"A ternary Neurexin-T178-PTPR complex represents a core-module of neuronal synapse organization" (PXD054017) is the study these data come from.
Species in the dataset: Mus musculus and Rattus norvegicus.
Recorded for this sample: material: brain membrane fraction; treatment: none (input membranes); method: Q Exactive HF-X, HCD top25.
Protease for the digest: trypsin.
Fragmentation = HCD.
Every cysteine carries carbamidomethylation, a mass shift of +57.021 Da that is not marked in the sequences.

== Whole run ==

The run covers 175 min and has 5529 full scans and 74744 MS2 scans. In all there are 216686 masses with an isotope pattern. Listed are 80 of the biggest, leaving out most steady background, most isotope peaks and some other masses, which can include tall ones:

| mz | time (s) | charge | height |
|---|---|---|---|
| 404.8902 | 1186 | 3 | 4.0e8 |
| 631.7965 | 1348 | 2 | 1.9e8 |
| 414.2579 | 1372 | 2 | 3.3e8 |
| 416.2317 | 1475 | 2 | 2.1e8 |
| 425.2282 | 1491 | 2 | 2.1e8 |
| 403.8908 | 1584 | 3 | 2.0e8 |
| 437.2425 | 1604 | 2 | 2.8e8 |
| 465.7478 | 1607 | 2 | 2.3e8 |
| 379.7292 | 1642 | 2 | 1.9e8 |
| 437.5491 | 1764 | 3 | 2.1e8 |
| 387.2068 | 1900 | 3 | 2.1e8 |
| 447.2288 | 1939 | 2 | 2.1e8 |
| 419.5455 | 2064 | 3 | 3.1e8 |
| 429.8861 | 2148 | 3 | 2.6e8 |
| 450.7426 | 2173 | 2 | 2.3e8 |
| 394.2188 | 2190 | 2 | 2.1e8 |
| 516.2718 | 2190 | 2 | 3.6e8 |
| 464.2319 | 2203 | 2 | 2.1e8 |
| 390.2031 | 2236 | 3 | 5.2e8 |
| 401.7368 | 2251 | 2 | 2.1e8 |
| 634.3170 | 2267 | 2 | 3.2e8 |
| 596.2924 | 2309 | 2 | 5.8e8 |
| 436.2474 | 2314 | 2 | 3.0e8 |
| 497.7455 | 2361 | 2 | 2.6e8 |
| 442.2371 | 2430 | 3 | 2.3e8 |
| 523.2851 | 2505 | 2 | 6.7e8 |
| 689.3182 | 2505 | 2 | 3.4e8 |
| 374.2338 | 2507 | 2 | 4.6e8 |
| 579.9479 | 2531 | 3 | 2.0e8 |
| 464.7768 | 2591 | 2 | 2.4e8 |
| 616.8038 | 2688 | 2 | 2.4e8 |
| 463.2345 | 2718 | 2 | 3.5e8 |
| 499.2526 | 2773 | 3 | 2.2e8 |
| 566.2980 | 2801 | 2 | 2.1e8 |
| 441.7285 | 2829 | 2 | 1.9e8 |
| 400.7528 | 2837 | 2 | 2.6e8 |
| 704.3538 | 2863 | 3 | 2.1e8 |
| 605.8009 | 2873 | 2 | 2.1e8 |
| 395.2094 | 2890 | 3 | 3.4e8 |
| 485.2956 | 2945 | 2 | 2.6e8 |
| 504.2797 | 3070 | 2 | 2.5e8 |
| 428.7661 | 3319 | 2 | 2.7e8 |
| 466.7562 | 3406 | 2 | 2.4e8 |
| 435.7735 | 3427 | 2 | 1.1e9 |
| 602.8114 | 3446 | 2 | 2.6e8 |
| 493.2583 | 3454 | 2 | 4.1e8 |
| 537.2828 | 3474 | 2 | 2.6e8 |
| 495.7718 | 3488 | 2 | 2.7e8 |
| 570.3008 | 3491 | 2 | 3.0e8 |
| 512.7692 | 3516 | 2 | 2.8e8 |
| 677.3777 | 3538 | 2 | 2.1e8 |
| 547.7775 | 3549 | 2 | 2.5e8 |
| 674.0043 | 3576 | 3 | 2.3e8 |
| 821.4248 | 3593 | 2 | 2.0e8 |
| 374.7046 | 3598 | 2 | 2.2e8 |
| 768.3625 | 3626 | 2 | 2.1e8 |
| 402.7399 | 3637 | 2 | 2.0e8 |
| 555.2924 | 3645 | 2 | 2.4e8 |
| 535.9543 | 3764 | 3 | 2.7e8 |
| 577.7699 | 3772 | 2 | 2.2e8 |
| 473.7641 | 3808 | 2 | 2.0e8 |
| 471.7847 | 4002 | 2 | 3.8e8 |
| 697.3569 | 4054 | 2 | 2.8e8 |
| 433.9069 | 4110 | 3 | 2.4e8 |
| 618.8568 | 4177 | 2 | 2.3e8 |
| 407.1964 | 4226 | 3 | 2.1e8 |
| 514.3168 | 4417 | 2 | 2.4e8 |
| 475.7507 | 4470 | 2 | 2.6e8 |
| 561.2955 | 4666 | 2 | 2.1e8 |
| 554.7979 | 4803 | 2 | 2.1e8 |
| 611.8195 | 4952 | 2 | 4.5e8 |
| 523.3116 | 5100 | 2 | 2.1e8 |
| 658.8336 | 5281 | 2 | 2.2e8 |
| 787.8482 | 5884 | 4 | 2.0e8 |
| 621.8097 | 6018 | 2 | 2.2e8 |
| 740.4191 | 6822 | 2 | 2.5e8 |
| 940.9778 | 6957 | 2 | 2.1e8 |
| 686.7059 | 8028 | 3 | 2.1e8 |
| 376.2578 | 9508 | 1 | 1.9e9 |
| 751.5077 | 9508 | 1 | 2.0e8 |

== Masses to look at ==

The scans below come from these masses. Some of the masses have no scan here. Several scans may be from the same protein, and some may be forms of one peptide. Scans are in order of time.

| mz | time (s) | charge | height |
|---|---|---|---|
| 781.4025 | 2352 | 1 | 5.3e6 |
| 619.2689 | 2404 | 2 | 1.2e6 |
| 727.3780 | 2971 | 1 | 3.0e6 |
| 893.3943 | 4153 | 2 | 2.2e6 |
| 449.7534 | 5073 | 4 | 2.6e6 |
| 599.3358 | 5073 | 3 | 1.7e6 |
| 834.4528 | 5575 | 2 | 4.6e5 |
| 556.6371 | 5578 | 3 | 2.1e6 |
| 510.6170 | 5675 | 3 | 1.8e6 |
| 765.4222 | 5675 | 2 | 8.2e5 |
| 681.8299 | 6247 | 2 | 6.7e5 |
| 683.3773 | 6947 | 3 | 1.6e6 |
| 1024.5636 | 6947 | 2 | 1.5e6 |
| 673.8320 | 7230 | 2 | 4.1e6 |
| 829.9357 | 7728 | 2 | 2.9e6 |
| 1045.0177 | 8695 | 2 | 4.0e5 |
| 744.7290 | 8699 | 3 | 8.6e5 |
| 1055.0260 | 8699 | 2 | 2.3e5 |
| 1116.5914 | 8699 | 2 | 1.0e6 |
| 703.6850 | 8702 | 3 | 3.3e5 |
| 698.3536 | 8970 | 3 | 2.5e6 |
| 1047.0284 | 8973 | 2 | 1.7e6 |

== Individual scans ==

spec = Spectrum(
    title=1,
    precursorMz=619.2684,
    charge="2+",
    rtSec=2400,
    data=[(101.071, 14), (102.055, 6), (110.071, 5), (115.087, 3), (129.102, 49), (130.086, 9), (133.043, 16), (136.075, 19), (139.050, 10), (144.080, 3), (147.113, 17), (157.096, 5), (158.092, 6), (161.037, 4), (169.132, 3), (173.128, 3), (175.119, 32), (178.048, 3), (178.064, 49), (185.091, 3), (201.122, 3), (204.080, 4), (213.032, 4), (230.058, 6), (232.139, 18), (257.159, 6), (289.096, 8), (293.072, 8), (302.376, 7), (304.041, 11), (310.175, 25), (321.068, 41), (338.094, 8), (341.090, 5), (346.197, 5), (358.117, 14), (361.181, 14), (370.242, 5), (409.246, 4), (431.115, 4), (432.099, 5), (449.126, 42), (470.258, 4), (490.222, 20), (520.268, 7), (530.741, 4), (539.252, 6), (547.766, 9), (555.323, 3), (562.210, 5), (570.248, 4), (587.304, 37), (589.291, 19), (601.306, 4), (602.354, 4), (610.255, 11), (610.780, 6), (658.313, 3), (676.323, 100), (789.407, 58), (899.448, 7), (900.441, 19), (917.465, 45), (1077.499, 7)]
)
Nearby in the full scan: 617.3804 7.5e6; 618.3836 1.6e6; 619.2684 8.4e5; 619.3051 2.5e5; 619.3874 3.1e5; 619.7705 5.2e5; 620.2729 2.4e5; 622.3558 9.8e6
Top candidate: CCQISVEEGR - 0.99
Protein: Sodium channel protein type 1 subunit alpha (Scn1a, A2APX8)
Fragment matches: 101.07 immonium Q; 102.06 immonium E; 133.04 a1; 158.09 y1-NH3; 173.13 IS-CO internal; 175.12 y1; 201.12 IS internal; 232.14 y2; 289.10 CQ internal; 293.07 a2; 321.07 b2; 361.18 y3; 431.12 b3-H2O; 432.10 b3-NH3; 449.13 b3; 490.22 y4; 530.74 y9-NH3 2+; 539.25 y9 2+; 562.21 b4; 589.29 y5; 610.26 prec-H2O 2+; 658.31 y6-H2O; 676.32 y6; 789.41 y7; 899.45 y8-H2O; 900.44 y8-NH3; 917.47 y8; 1077.50 y9

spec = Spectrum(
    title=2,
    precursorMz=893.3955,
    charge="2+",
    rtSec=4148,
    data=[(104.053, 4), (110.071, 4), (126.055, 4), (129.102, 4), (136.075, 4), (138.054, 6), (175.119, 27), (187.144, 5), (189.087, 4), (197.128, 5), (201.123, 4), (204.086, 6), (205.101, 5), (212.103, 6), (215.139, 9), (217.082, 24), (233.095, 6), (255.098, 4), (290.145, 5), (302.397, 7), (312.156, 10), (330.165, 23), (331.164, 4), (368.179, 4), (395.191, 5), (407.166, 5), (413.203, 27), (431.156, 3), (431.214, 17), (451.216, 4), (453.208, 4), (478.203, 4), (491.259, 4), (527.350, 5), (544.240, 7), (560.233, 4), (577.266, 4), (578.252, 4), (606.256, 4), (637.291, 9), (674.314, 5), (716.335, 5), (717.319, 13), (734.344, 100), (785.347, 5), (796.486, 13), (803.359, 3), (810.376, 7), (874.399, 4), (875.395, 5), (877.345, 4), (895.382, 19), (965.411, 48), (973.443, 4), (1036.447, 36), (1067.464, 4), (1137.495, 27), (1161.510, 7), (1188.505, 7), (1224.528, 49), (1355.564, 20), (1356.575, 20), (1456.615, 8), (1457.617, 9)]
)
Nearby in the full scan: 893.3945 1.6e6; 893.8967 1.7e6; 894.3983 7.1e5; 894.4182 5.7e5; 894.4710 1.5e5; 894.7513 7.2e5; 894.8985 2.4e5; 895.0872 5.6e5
Top candidate: TDLTMSTAACPPSYDR - 0.99
Protein: Sodium channel protein type 1 subunit alpha (Scn1a, A2APX8)
Fragment matches: 104.05 immonium M; 136.08 immonium Y; 175.12 y1; 187.14 LT-CO internal; 189.09 a2; 197.13 LT-H2O internal; 205.10 TM-CO internal; 215.14 LT internal; 217.08 b2; 233.10 TM internal; 290.15 y2; 312.16 b3-H2O; 330.17 b3; 331.16 STAA internal; 413.20 b4-H2O; 431.21 b4; 453.21 y3; 544.24 b5-H2O; 560.23 PPSYD internal; 637.29 y5; 716.34 y6-H2O; 717.32 y6-NH3; 734.34 y6; 785.35 y14 2+; 803.36 b8-H2O; 874.40 b9-H2O; 877.35 y7-NH3; 965.41 y8; 1036.45 y9; 1137.50 y10; 1224.53 y11; 1355.56 y12; 1356.58 y12 13C; 1456.62 y13; 1457.62 y13 13C

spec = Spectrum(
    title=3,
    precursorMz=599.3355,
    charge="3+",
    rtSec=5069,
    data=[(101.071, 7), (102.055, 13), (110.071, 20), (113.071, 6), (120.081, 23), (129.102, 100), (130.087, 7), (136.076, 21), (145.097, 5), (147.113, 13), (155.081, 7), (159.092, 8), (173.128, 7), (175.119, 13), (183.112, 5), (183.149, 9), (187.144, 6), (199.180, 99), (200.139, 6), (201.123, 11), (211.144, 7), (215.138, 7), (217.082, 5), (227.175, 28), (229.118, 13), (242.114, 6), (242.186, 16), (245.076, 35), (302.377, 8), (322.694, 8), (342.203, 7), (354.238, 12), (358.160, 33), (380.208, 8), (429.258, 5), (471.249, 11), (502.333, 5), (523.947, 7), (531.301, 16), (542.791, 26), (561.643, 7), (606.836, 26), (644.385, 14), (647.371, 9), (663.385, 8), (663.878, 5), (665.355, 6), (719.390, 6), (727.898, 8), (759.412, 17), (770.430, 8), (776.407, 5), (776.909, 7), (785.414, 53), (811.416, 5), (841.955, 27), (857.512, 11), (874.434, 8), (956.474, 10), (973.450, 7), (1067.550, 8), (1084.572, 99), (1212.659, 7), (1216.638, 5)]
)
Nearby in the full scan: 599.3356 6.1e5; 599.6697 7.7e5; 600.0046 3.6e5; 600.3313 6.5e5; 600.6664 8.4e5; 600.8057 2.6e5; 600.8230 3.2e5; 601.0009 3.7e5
Top candidate: ILDEIKPLDDLNNRK - 0.99
Protein: Sodium channel protein type 1 subunit alpha (Scn1a, A2APX8)
Fragment matches: 102.06 immonium E; 129.10 y1-H2O; 130.09 y1-NH3; 147.11 y1; 183.15 PL-CO internal; 199.18 a2; 201.12 LD-CO internal; 211.14 PL internal; 217.08 DE-CO internal; 227.18 b2; 229.12 LD internal; 242.19 IK internal; 245.08 DE internal; 322.69 y5 2+; 342.20 b3; 358.16 LDE internal; 380.21 y6 2+; 471.25 b4; 523.95 y13 3+; 531.30 y4; 542.79 y9 2+; 561.64 y14 3+; 606.84 y10 2+; 644.39 y5; 663.39 y11 2+; 663.88 y11 2+ 13C; 719.39 y12-NH3 2+; 727.90 y12 2+; 759.41 y6; 776.41 y13-H2O 2+; 776.91 y13-NH3 2+; 785.41 y13 2+; 841.96 y14 2+; 874.43 y7; 1067.55 y9-NH3; 1084.57 y9; 1212.66 y10

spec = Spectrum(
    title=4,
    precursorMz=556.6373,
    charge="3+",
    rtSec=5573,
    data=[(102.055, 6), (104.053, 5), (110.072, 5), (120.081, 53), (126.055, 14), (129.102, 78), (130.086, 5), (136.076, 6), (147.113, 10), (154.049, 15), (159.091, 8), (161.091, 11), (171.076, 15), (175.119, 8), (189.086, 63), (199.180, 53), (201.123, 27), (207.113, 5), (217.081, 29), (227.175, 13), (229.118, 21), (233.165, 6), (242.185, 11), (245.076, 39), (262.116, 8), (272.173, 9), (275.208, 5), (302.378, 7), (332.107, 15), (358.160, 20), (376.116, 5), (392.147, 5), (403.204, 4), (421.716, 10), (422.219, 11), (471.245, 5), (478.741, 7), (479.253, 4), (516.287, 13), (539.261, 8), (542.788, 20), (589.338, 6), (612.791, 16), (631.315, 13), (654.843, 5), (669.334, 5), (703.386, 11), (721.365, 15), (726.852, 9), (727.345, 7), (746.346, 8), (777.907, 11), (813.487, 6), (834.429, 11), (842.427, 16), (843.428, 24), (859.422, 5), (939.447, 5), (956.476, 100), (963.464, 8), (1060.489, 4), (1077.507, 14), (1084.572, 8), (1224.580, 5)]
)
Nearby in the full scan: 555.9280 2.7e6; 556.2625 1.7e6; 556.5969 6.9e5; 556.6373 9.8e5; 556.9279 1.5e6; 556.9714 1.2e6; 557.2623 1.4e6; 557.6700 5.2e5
Against scan 3, the neutral mass is about 128.09 Da lighter. Recurring here: that scan's b2 and b4. Shifted by that mass: that scan's y4 to 403.20 (y3 here), y5 to 516.29 (y4 here), y6 to 631.32 (y5 here), y7 to 746.35 (y6 here), y9 to 956.48 (y8 here).
Top candidate: ILDEIKPLDDLNNR - 0.99
Protein: Sodium channel protein type 1 subunit alpha (Scn1a, A2APX8)
Fragment matches: 102.06 immonium E; 175.12 y1; 199.18 a2; 227.18 b2; 358.16 LDE internal; 403.20 y3; 471.25 b4; 478.74 y8 2+; 516.29 y4; 542.79 y9 2+; 631.32 y5; 654.84 y11-H2O 2+; 721.37 y12 2+; 746.35 y6; 777.91 y13 2+; 859.42 y7; 939.45 y8-NH3; 956.48 y8; 1084.57 y9
Probably co-isolated: SEDLFNEMNWQKK [z=3] - 147.11 y1; 217.08 b2; 275.21 y2; 332.11 b3; 589.34 y4; 703.39 y5; 834.43 y6; 963.46 y7; 1077.51 y8; 1224.58 y9

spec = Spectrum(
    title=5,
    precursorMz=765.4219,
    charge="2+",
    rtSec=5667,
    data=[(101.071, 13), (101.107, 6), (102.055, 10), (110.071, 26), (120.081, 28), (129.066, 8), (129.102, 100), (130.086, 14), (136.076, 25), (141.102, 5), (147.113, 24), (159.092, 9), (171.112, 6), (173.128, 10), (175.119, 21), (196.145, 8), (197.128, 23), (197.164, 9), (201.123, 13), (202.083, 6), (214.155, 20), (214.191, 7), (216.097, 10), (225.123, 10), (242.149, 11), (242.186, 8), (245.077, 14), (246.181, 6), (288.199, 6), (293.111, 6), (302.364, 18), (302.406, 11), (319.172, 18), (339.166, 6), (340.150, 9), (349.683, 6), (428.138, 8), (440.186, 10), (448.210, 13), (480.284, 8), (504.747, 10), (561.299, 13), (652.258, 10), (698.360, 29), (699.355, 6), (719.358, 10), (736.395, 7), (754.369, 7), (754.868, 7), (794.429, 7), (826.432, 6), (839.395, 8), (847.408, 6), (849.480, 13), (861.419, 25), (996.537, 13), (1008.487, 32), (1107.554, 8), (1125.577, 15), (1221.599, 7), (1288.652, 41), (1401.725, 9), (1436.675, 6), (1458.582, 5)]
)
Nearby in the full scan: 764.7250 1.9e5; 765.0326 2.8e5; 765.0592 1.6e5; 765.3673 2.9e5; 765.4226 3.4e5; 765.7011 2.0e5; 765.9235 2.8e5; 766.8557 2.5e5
Top candidate: KIYEFIQQSFVK - 0.99
Protein: Sodium channel protein type 1 subunit alpha (Scn1a, A2APX8)
Fragment matches: 101.07 immonium Q; 101.11 a1; 102.06 immonium E; 120.08 immonium F; 129.10 y1-H2O; 130.09 y1-NH3; 136.08 immonium Y; 147.11 y1; 214.19 a2; 242.19 b2; 246.18 y2; 440.19 YEF internal; 480.28 y4; 719.36 y6-NH3; 736.40 y6; 794.43 b6; 849.48 y7; 996.54 y8; 1107.55 y9-H2O; 1125.58 y9; 1288.65 y10; 1401.73 y11

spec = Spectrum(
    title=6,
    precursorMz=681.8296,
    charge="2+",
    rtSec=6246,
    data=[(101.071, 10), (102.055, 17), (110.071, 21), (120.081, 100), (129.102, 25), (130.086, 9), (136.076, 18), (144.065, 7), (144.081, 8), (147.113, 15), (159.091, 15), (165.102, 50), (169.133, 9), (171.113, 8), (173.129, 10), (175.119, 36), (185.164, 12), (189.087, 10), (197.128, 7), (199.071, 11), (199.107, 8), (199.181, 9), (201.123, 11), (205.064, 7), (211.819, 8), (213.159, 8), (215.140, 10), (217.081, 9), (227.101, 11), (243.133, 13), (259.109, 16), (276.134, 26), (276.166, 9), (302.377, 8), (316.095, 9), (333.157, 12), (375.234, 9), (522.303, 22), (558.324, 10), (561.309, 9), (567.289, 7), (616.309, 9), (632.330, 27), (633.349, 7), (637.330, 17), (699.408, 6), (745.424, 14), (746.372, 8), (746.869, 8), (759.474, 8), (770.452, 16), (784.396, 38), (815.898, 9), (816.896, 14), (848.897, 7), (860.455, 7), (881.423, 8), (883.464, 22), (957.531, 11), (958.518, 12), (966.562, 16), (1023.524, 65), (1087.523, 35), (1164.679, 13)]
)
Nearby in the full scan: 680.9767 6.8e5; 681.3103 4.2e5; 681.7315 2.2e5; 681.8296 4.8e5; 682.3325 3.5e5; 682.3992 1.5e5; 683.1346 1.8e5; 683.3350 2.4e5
Top candidate: FQGM(ox)VFDFVTR - 0.99
Protein: Sodium channel protein type 1 subunit alpha (Scn1a, A2APX8) (or a close relative)
Fragment matches: 101.07 immonium Q; 120.08 immonium F; 175.12 y1; 259.11 b2-NH3; 276.13 b2; 276.17 y2; 333.16 b3; 375.23 y3; 522.30 y4; 637.33 y5; 784.40 y6; 883.46 y7; 1023.52 y9-CH4SO

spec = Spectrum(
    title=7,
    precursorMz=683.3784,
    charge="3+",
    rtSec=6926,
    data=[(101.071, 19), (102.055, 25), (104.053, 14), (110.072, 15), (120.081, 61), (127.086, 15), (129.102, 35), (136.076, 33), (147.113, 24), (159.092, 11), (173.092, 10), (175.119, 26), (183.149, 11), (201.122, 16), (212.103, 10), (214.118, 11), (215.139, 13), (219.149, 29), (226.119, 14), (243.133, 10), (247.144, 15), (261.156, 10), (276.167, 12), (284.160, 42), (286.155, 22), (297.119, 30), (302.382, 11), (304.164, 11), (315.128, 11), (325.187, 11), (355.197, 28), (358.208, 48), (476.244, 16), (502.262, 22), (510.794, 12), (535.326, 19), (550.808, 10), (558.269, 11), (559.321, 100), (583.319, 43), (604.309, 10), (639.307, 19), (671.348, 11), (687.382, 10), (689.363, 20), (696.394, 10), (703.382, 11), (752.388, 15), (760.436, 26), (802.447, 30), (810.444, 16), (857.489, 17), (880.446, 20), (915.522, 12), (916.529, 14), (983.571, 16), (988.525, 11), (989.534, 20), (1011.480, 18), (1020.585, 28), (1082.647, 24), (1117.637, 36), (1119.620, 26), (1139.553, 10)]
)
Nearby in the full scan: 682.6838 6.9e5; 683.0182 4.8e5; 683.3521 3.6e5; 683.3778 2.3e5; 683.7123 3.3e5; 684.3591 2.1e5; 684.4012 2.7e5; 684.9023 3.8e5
Top candidate: LSQFAAALEPPLNLPQPNK - 0.99
Protein: Sodium channel protein type 1 subunit alpha (Scn1a, A2APX8)
Fragment matches: 101.07 immonium Q; 102.06 immonium E; 120.08 immonium F; 129.10 y1-H2O; 147.11 y1; 201.12 b2; 214.12 AAA internal; 261.16 y2; 325.19 PLN internal; 358.21 y3; 476.24 b4; 510.79 y9 2+; 535.33 PPLNL internal; 550.81 y10-NH3 2+; 559.32 y10 2+; 583.32 y5; 671.35 b7-H2O; 689.36 b7; 696.39 y6; 802.45 b8; 810.44 y7; 1020.59 y9; 1117.64 y10
Probably co-isolated: FVGFIVVSCPLK [z=2] - 247.14 b2; 304.16 b3; 604.31 y5; 703.38 y6; 915.52 y8; 1119.62 y10

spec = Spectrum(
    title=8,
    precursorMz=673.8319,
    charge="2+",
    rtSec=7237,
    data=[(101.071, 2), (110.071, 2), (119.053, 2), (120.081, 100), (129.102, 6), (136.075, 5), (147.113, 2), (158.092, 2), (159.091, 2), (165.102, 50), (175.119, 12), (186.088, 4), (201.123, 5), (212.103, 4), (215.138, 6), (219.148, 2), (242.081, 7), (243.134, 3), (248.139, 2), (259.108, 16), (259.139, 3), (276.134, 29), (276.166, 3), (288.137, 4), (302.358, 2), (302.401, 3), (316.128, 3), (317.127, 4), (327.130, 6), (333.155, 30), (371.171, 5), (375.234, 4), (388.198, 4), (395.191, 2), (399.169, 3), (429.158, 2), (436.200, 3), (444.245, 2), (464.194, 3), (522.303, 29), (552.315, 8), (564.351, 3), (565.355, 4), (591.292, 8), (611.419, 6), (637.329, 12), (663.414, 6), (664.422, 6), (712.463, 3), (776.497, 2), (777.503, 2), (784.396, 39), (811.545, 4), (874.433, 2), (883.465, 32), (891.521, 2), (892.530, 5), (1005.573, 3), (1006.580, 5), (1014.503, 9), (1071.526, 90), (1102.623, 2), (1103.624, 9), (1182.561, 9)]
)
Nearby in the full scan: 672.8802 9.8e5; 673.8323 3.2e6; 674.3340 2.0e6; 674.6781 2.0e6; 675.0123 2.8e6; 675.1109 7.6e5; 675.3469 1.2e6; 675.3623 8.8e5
Compared with scan 6, this peptide measures about 16.00 Da lighter. The peaks in common include scan 6's b3, y1, y2, y3, y4, y5, y6 and y7.
Top candidate: FQGMVFDFVTR - 0.99
Protein: Sodium channel protein type 1 subunit alpha (Scn1a, A2APX8) (or a close relative)
Fragment matches: 101.07 immonium Q; 120.08 immonium F; 158.09 y1-NH3; 175.12 y1; 186.09 QG internal; 201.12 VT internal; 248.14 a2; 259.11 b2-NH3; 259.14 y2-NH3; 276.13 b2; 276.17 y2; 288.14 GMV internal; 316.13 b3-NH3; 317.13 QGM internal; 333.16 b3; 375.23 y3; 436.20 a4; 464.19 b4; 522.30 y4; 591.29 y10-H2O 2+; 637.33 y5; 784.40 y6; 883.47 y7; 1014.50 y8; 1182.56 y10-NH3
Probably co-isolated: LEPNDIVYLIR [z=2] - 243.13 b2; 564.35 y4; 663.41 y5; 776.50 y6; 891.52 y7; 1005.57 y8; 1102.62 y9

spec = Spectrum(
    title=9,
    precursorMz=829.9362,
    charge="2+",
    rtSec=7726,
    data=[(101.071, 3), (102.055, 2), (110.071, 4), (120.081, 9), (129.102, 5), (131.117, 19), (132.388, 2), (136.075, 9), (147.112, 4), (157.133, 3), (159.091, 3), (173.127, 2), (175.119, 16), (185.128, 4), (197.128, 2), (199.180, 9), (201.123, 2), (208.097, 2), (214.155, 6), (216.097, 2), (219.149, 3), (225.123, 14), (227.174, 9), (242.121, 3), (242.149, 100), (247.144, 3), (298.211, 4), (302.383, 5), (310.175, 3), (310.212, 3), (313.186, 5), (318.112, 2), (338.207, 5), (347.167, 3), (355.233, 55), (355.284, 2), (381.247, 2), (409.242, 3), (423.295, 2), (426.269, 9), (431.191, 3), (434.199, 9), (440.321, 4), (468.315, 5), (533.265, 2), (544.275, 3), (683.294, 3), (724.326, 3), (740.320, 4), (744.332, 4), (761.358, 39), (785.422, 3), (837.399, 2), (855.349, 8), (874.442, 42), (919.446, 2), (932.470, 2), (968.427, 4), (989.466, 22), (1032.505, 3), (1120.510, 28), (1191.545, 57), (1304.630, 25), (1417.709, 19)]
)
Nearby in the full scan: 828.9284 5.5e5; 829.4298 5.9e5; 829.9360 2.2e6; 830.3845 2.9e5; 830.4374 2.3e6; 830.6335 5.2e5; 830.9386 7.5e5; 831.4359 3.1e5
Top candidate: LQLIAMDLPMVSGDR - 0.99
Protein: Sodium channel protein type 1 subunit alpha (Scn1a, A2APX8)
Fragment matches: 101.07 immonium Q; 157.13 IA-CO internal; 175.12 y1; 185.13 IA internal; 199.18 LI-CO internal; 214.16 a2; 225.12 b2-NH3; 227.17 LI internal; 242.15 b2; 298.21 LIA internal; 318.11 AMD internal; 338.21 b3-NH3; 347.17 y3; 355.23 b3; 426.27 QLIA internal; 431.19 IAMD internal; 434.20 y4; 440.32 a4; 468.32 b4; 533.27 y5; 744.33 y7-NH3; 761.36 y7; 785.42 b7; 874.44 y8; 989.47 y9; 1120.51 y10; 1191.55 y11; 1304.63 y12; 1417.71 y13

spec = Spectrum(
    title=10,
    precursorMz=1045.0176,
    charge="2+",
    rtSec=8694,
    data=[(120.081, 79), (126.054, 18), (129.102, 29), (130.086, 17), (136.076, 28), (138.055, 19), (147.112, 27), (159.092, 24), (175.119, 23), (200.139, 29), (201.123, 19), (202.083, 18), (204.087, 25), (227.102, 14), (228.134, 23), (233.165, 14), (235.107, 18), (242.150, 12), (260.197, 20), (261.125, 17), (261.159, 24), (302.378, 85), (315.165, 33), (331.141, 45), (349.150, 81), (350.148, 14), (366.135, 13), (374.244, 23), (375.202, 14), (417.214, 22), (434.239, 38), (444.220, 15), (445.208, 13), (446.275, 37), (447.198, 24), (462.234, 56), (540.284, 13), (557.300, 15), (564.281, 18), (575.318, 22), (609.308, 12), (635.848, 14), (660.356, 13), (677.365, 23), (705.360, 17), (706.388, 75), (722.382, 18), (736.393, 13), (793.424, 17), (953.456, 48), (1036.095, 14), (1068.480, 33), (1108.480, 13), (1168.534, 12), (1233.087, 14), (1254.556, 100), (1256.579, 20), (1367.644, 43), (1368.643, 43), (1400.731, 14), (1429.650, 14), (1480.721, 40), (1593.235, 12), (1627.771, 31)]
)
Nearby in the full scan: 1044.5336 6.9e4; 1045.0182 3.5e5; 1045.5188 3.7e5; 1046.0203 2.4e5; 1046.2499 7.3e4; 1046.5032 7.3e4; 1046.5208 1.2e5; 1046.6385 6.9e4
Top candidate: FSNIFLIWDCSPYWLK - 0.99
Protein: Sodium channel protein type 1 subunit alpha (Scn1a, A2APX8)
Fragment matches: 120.08 immonium F; 129.10 y1-H2O; 130.09 y1-NH3; 136.08 immonium Y; 147.11 y1; 159.09 immonium W; 200.14 NI-CO internal; 202.08 SN internal; 228.13 NI internal; 233.17 IF-CO internal; 235.11 b2; 260.20 y2; 261.13 PY internal; 261.16 IF internal; 315.17 SNI internal; 331.14 b3-H2O; 349.15 b3; 350.15 YW internal; 374.24 IFL internal; 375.20 NIF internal; 434.24 a4; 444.22 b4-H2O; 445.21 b4-NH3; 446.28 y3; 447.20 PYW internal; 462.23 b4; 609.31 b5; 705.36 b6-NH3; 706.39 y5; 722.38 b6; 793.42 y6; 953.46 y7; 1068.48 y8; 1254.56 y9; 1367.64 y10; 1368.64 y10 13C

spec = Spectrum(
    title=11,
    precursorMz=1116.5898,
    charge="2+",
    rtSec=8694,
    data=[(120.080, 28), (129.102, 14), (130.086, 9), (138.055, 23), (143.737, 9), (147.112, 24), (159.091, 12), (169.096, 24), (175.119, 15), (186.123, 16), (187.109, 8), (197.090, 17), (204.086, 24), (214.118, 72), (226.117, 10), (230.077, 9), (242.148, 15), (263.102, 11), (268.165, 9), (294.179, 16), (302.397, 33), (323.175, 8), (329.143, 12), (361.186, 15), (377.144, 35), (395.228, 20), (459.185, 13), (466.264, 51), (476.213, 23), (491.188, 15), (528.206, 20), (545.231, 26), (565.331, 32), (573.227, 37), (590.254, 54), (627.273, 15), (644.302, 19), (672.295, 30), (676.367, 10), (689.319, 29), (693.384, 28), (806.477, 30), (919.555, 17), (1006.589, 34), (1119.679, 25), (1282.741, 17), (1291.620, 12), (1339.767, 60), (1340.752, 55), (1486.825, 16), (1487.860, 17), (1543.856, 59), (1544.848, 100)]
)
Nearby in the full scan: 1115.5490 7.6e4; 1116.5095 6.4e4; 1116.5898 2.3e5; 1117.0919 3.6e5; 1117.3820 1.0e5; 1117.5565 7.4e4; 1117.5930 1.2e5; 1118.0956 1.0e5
Top candidate: VNFDNVGFGYLSLLQVATFK - 0.99
Protein: Sodium channel protein type 1 subunit alpha (Scn1a, A2APX8)
Fragment matches: 120.08 immonium F; 129.10 y1-H2O; 130.09 y1-NH3; 147.11 y1; 186.12 a2; 197.09 b2-NH3; 214.12 b2; 230.08 DN internal; 242.15 LQ internal; 263.10 FD internal; 294.18 y2; 329.14 DNV internal; 361.19 b3; 377.14 NFD internal; 395.23 y3; 459.19 b4-NH3; 466.26 y4; 476.21 b4; 491.19 NFDN internal; 565.33 y5; 573.23 b5-NH3; 590.25 b5; 672.30 b6-NH3; 676.37 y6-NH3; 689.32 b6; 693.38 y6; 806.48 y7; 919.56 y8; 1006.59 y9; 1119.68 y10; 1282.74 y11; 1339.77 y12; 1340.75 y12 13C; 1486.83 y13; 1543.86 y14; 1544.85 y14 13C

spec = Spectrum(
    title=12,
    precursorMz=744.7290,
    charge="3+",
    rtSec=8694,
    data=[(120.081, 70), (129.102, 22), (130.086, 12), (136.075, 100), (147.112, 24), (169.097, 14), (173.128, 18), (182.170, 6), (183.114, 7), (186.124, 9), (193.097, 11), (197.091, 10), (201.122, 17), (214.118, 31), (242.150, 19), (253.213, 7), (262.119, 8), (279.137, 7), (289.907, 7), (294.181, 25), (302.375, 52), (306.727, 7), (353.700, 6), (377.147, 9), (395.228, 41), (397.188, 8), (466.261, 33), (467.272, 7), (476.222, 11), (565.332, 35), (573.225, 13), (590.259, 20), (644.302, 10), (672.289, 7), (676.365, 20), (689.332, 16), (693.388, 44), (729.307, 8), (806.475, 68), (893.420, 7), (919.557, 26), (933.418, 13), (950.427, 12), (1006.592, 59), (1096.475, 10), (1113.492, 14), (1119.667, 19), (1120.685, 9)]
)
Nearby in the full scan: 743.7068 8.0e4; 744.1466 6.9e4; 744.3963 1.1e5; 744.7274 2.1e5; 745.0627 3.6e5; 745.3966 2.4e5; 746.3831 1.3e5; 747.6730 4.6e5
The same neutral mass as scan 11, in a different charge state and at about the same time. The peaks in common include scan 11's y3, y4, y5, y6, y7, y8, y9 and y10.
Top candidate: VNFDNVGFGYLSLLQVATFK - 0.99
Protein: Sodium channel protein type 1 subunit alpha (Scn1a, A2APX8)
Fragment matches: 120.08 immonium F; 129.10 y1-H2O; 130.09 y1-NH3; 136.08 immonium Y; 147.11 y1; 173.13 LS-CO internal; 183.11 LS-H2O internal; 186.12 a2; 197.09 b2-NH3; 201.12 LS internal; 214.12 b2; 242.15 LQ internal; 262.12 NF internal; 294.18 y2; 377.15 NFD internal; 395.23 y3; 466.26 y4; 467.27 y4 13C; 476.22 b4; 565.33 y5; 573.23 b5-NH3; 590.26 b5; 672.29 b6-NH3; 676.37 y6-NH3; 689.33 b6; 693.39 y6; 729.31 b7-NH3; 806.48 y7; 893.42 b8; 919.56 y8; 933.42 b9-NH3; 950.43 b9; 1006.59 y9; 1096.48 b10-NH3; 1113.49 b10; 1119.67 y10; 1120.69 y10 13C

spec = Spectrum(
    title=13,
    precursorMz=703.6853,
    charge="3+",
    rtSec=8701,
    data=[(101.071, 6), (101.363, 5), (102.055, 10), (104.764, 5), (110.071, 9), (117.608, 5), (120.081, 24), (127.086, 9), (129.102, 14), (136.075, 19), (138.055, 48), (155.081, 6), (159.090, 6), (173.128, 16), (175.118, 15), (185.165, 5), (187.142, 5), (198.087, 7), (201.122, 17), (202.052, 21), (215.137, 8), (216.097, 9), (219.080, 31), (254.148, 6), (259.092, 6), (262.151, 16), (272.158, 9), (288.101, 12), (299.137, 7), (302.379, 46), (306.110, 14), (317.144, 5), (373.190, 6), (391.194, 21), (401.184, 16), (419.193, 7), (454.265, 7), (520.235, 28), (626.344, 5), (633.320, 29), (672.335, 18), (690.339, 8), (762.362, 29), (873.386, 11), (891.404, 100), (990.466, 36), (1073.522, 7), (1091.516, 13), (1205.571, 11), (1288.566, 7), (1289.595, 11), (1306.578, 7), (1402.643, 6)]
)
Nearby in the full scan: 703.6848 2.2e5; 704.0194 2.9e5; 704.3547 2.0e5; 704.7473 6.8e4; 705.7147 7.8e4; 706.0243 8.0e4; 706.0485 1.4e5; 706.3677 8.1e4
Top candidate: AM(ox)SIASILTNTVEELEESR - 0.99
Protein: Sodium channel protein type 1 subunit alpha (Scn1a, A2APX8)
Fragment matches: 102.06 immonium E; 155.08 b2-CH4SO; 173.13 SI-CO internal; 175.12 y1; 187.14 LT-CO internal; 198.09 TN-H2O internal; 201.12 SI internal; 215.14 LT internal; 216.10 TN internal; 219.08 b2; 254.15 SIA-H2O internal; 259.09 EE internal; 262.15 y2; 272.16 SIA internal; 288.10 b3-H2O; 299.14 TNT-H2O internal; 306.11 b3; 317.14 TNT internal; 373.19 y3-H2O; 391.19 y3; 401.18 b4-H2O; 419.19 b4; 520.24 y4; 626.34 b7-CH4SO; 633.32 y5; 672.34 b7-H2O; 690.34 b7; 762.36 y6; 873.39 y7-H2O; 891.40 y7; 990.47 y8; 1073.52 y9-H2O; 1091.52 y9; 1205.57 y10; 1289.60 y11-NH3; 1402.64 y12-NH3

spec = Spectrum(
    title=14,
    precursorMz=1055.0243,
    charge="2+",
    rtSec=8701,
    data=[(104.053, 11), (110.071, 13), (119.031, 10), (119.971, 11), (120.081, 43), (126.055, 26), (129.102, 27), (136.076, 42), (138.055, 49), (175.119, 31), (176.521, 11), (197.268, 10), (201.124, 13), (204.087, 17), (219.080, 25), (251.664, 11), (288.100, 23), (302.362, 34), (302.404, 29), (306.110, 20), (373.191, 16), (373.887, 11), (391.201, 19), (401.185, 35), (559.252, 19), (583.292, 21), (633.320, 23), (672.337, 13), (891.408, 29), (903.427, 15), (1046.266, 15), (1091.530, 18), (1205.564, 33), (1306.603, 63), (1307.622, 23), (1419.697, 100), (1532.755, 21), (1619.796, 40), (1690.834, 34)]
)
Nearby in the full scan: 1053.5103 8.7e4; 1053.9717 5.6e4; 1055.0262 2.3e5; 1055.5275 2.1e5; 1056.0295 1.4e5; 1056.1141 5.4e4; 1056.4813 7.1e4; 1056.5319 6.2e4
The same neutral mass as scan 13, in a different charge state and at about the same time. Recurring here: that scan's b2, b3, y1, y3, y5, y7, y9 and y10.
Top candidate: AM(ox)SIASILTNTVEELEESR - 0.99
Protein: Sodium channel protein type 1 subunit alpha (Scn1a, A2APX8)
Fragment matches: 104.05 immonium M; 175.12 y1; 201.12 SI internal; 219.08 b2; 288.10 b3-H2O; 306.11 b3; 373.19 y3-H2O; 391.20 y3; 401.19 b4-H2O; 559.25 b6-H2O; 633.32 y5; 672.34 b7-H2O; 891.41 y7; 1091.53 y9; 1205.56 y10; 1306.60 y11; 1307.62 y11 13C; 1419.70 y12; 1532.76 y13; 1619.80 y14; 1690.83 y15

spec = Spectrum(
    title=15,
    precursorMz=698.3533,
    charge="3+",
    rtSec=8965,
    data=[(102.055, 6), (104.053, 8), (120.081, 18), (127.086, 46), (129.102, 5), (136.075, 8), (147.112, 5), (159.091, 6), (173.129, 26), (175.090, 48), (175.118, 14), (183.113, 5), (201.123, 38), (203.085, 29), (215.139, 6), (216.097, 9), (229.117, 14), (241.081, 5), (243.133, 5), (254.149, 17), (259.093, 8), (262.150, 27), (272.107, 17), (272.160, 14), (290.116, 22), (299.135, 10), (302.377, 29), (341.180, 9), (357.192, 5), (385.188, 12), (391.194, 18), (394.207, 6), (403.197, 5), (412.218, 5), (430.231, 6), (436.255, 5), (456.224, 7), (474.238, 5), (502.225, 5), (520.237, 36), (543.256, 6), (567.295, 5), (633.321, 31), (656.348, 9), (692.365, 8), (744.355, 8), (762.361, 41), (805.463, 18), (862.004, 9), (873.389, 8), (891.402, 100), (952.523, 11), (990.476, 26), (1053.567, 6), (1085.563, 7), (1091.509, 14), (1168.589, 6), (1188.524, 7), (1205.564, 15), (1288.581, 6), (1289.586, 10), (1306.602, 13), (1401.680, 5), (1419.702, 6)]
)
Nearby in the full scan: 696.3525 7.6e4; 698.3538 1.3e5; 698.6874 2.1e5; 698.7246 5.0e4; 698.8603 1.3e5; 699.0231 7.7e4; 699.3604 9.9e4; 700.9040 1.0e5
Relative to scan 14, this peptide measures about 16.00 Da lighter. The peaks in common include that scan's y1, y3, y5, y7, y9, y10, y11 and y12. Shifted by that mass: scan 14's b2 to 203.09, b3 to 290.12.
Top candidate: AMSIASILTNTVEELEESR - 0.99
Protein: Sodium channel protein type 1 subunit alpha (Scn1a, A2APX8)
Fragment matches: 102.06 immonium E; 104.05 immonium M; 173.13 SI-CO internal; 175.09 a2; 175.12 y1; 183.11 SI-H2O internal; 201.12 SI internal; 203.09 b2; 215.14 LT internal; 216.10 TN internal; 229.12 VE internal; 241.08 EE-H2O internal; 243.13 EL internal; 254.15 SIA-H2O internal; 259.09 EE internal; 262.15 y2; 272.11 b3-H2O; 272.16 SIA internal; 290.12 b3; 385.19 b4-H2O; 391.19 y3; 403.20 b4; 430.23 LTNT internal; 456.22 b5-H2O; 474.24 b5; 502.23 y4-H2O; 520.24 y4; 543.26 b6-H2O; 633.32 y5; 656.35 b7-H2O; 744.36 y6-H2O; 762.36 y6; 873.39 y7-H2O; 891.40 y7; 990.48 y8; 1085.56 b11-H2O; 1091.51 y9; 1188.52 y10-NH3; 1205.56 y10; 1288.58 y11-H2O; 1289.59 y11-NH3; 1306.60 y11; 1401.68 y12-H2O; 1419.70 y12

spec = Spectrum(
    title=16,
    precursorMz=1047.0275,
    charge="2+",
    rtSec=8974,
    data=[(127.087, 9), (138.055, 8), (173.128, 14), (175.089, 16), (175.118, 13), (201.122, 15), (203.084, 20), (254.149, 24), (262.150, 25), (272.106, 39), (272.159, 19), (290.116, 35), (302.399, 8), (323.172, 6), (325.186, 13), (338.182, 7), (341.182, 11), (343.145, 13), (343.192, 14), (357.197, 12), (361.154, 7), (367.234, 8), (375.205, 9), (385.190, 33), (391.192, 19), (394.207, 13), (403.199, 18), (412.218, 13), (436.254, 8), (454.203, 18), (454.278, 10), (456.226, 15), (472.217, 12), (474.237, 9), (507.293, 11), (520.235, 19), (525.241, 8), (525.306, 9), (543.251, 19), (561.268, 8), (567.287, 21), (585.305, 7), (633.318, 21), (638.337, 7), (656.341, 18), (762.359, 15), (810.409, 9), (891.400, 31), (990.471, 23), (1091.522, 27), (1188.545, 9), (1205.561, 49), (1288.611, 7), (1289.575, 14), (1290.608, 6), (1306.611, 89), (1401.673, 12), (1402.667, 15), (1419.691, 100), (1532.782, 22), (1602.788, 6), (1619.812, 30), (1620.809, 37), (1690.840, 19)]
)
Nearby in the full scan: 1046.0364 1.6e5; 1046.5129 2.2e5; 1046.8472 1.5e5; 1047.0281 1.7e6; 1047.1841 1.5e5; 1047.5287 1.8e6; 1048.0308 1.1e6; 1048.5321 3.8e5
The same neutral mass as scan 15, at another charge and at about the same time. The peaks in common include that scan's y5, y6, y7, y8, y9, y10, y11 and y12.
Top candidate: AMSIASILTNTVEELEESR - 0.99
Protein: Sodium channel protein type 1 subunit alpha (Scn1a, A2APX8)
Fragment matches: 173.13 SI-CO internal; 175.09 a2; 175.12 y1; 201.12 SI internal; 203.08 b2; 254.15 SIA-H2O internal; 262.15 y2; 272.11 b3-H2O; 272.16 SIA internal; 290.12 b3; 375.21 a4; 385.19 b4-H2O; 391.19 y3; 403.20 b4; 456.23 b5-H2O; 474.24 b5; 520.24 y4; 561.27 b6; 633.32 y5; 656.34 b7-H2O; 762.36 y6; 810.41 y14 2+; 891.40 y7; 990.47 y8; 1091.52 y9; 1188.55 y10-NH3; 1205.56 y10; 1289.58 y11-NH3; 1306.61 y11; 1401.67 y12-H2O; 1402.67 y12-NH3; 1419.69 y12; 1532.78 y13; 1602.79 y14-NH3; 1619.81 y14; 1620.81 y14 13C; 1690.84 y15

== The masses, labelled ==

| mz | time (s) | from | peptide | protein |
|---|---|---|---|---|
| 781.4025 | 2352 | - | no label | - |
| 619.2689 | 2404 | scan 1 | CCQISVEEGR | Scn1a |
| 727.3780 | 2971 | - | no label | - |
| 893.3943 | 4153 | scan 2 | TDLTMSTAACPPSYDR | Scn1a |
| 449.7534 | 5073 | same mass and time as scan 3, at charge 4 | ILDEIKPLDDLNNRK | Scn1a |
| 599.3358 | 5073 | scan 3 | ILDEIKPLDDLNNRK | Scn1a |
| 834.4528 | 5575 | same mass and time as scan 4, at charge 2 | ILDEIKPLDDLNNR | Scn1a |
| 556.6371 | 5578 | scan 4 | ILDEIKPLDDLNNR | Scn1a |
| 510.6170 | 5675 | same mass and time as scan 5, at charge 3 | KIYEFIQQSFVK | Scn1a |
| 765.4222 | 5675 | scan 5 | KIYEFIQQSFVK | Scn1a |
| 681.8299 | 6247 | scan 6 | FQGM(ox)VFDFVTR | Scn1a (or a close relative) |
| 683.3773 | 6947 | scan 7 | LSQFAAALEPPLNLPQPNK | Scn1a |
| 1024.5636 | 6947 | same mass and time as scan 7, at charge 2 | LSQFAAALEPPLNLPQPNK | Scn1a |
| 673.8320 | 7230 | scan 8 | FQGMVFDFVTR | Scn1a (or a close relative) |
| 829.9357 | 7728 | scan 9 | LQLIAMDLPMVSGDR | Scn1a |
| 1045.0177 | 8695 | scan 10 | FSNIFLIWDCSPYWLK | Scn1a |
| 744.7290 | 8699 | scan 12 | VNFDNVGFGYLSLLQVATFK | Scn1a |
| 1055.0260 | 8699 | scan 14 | AM(ox)SIASILTNTVEELEESR | Scn1a |
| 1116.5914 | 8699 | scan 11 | VNFDNVGFGYLSLLQVATFK | Scn1a |
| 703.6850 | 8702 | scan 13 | AM(ox)SIASILTNTVEELEESR | Scn1a |
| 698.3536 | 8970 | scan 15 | AMSIASILTNTVEELEESR | Scn1a |
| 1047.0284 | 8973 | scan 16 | AMSIASILTNTVEELEESR | Scn1a |

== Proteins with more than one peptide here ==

- Scans 1, 2, 3, 4, 5, 6, 7, 8, 9, 10, 11, 12, 13, 14, 15 and 16: 11 peptides of Sodium channel protein type 1 subunit alpha (Scn1a, A2APX8). These scans cover residues 713-731, 741-756, 1029-1040, 1044-1058, 1191-1200, 1413-1432, 1530-1540, 1828-1861 and 1973-1988 of its 2009 residues. 1 of the peptides could also come from a close relative.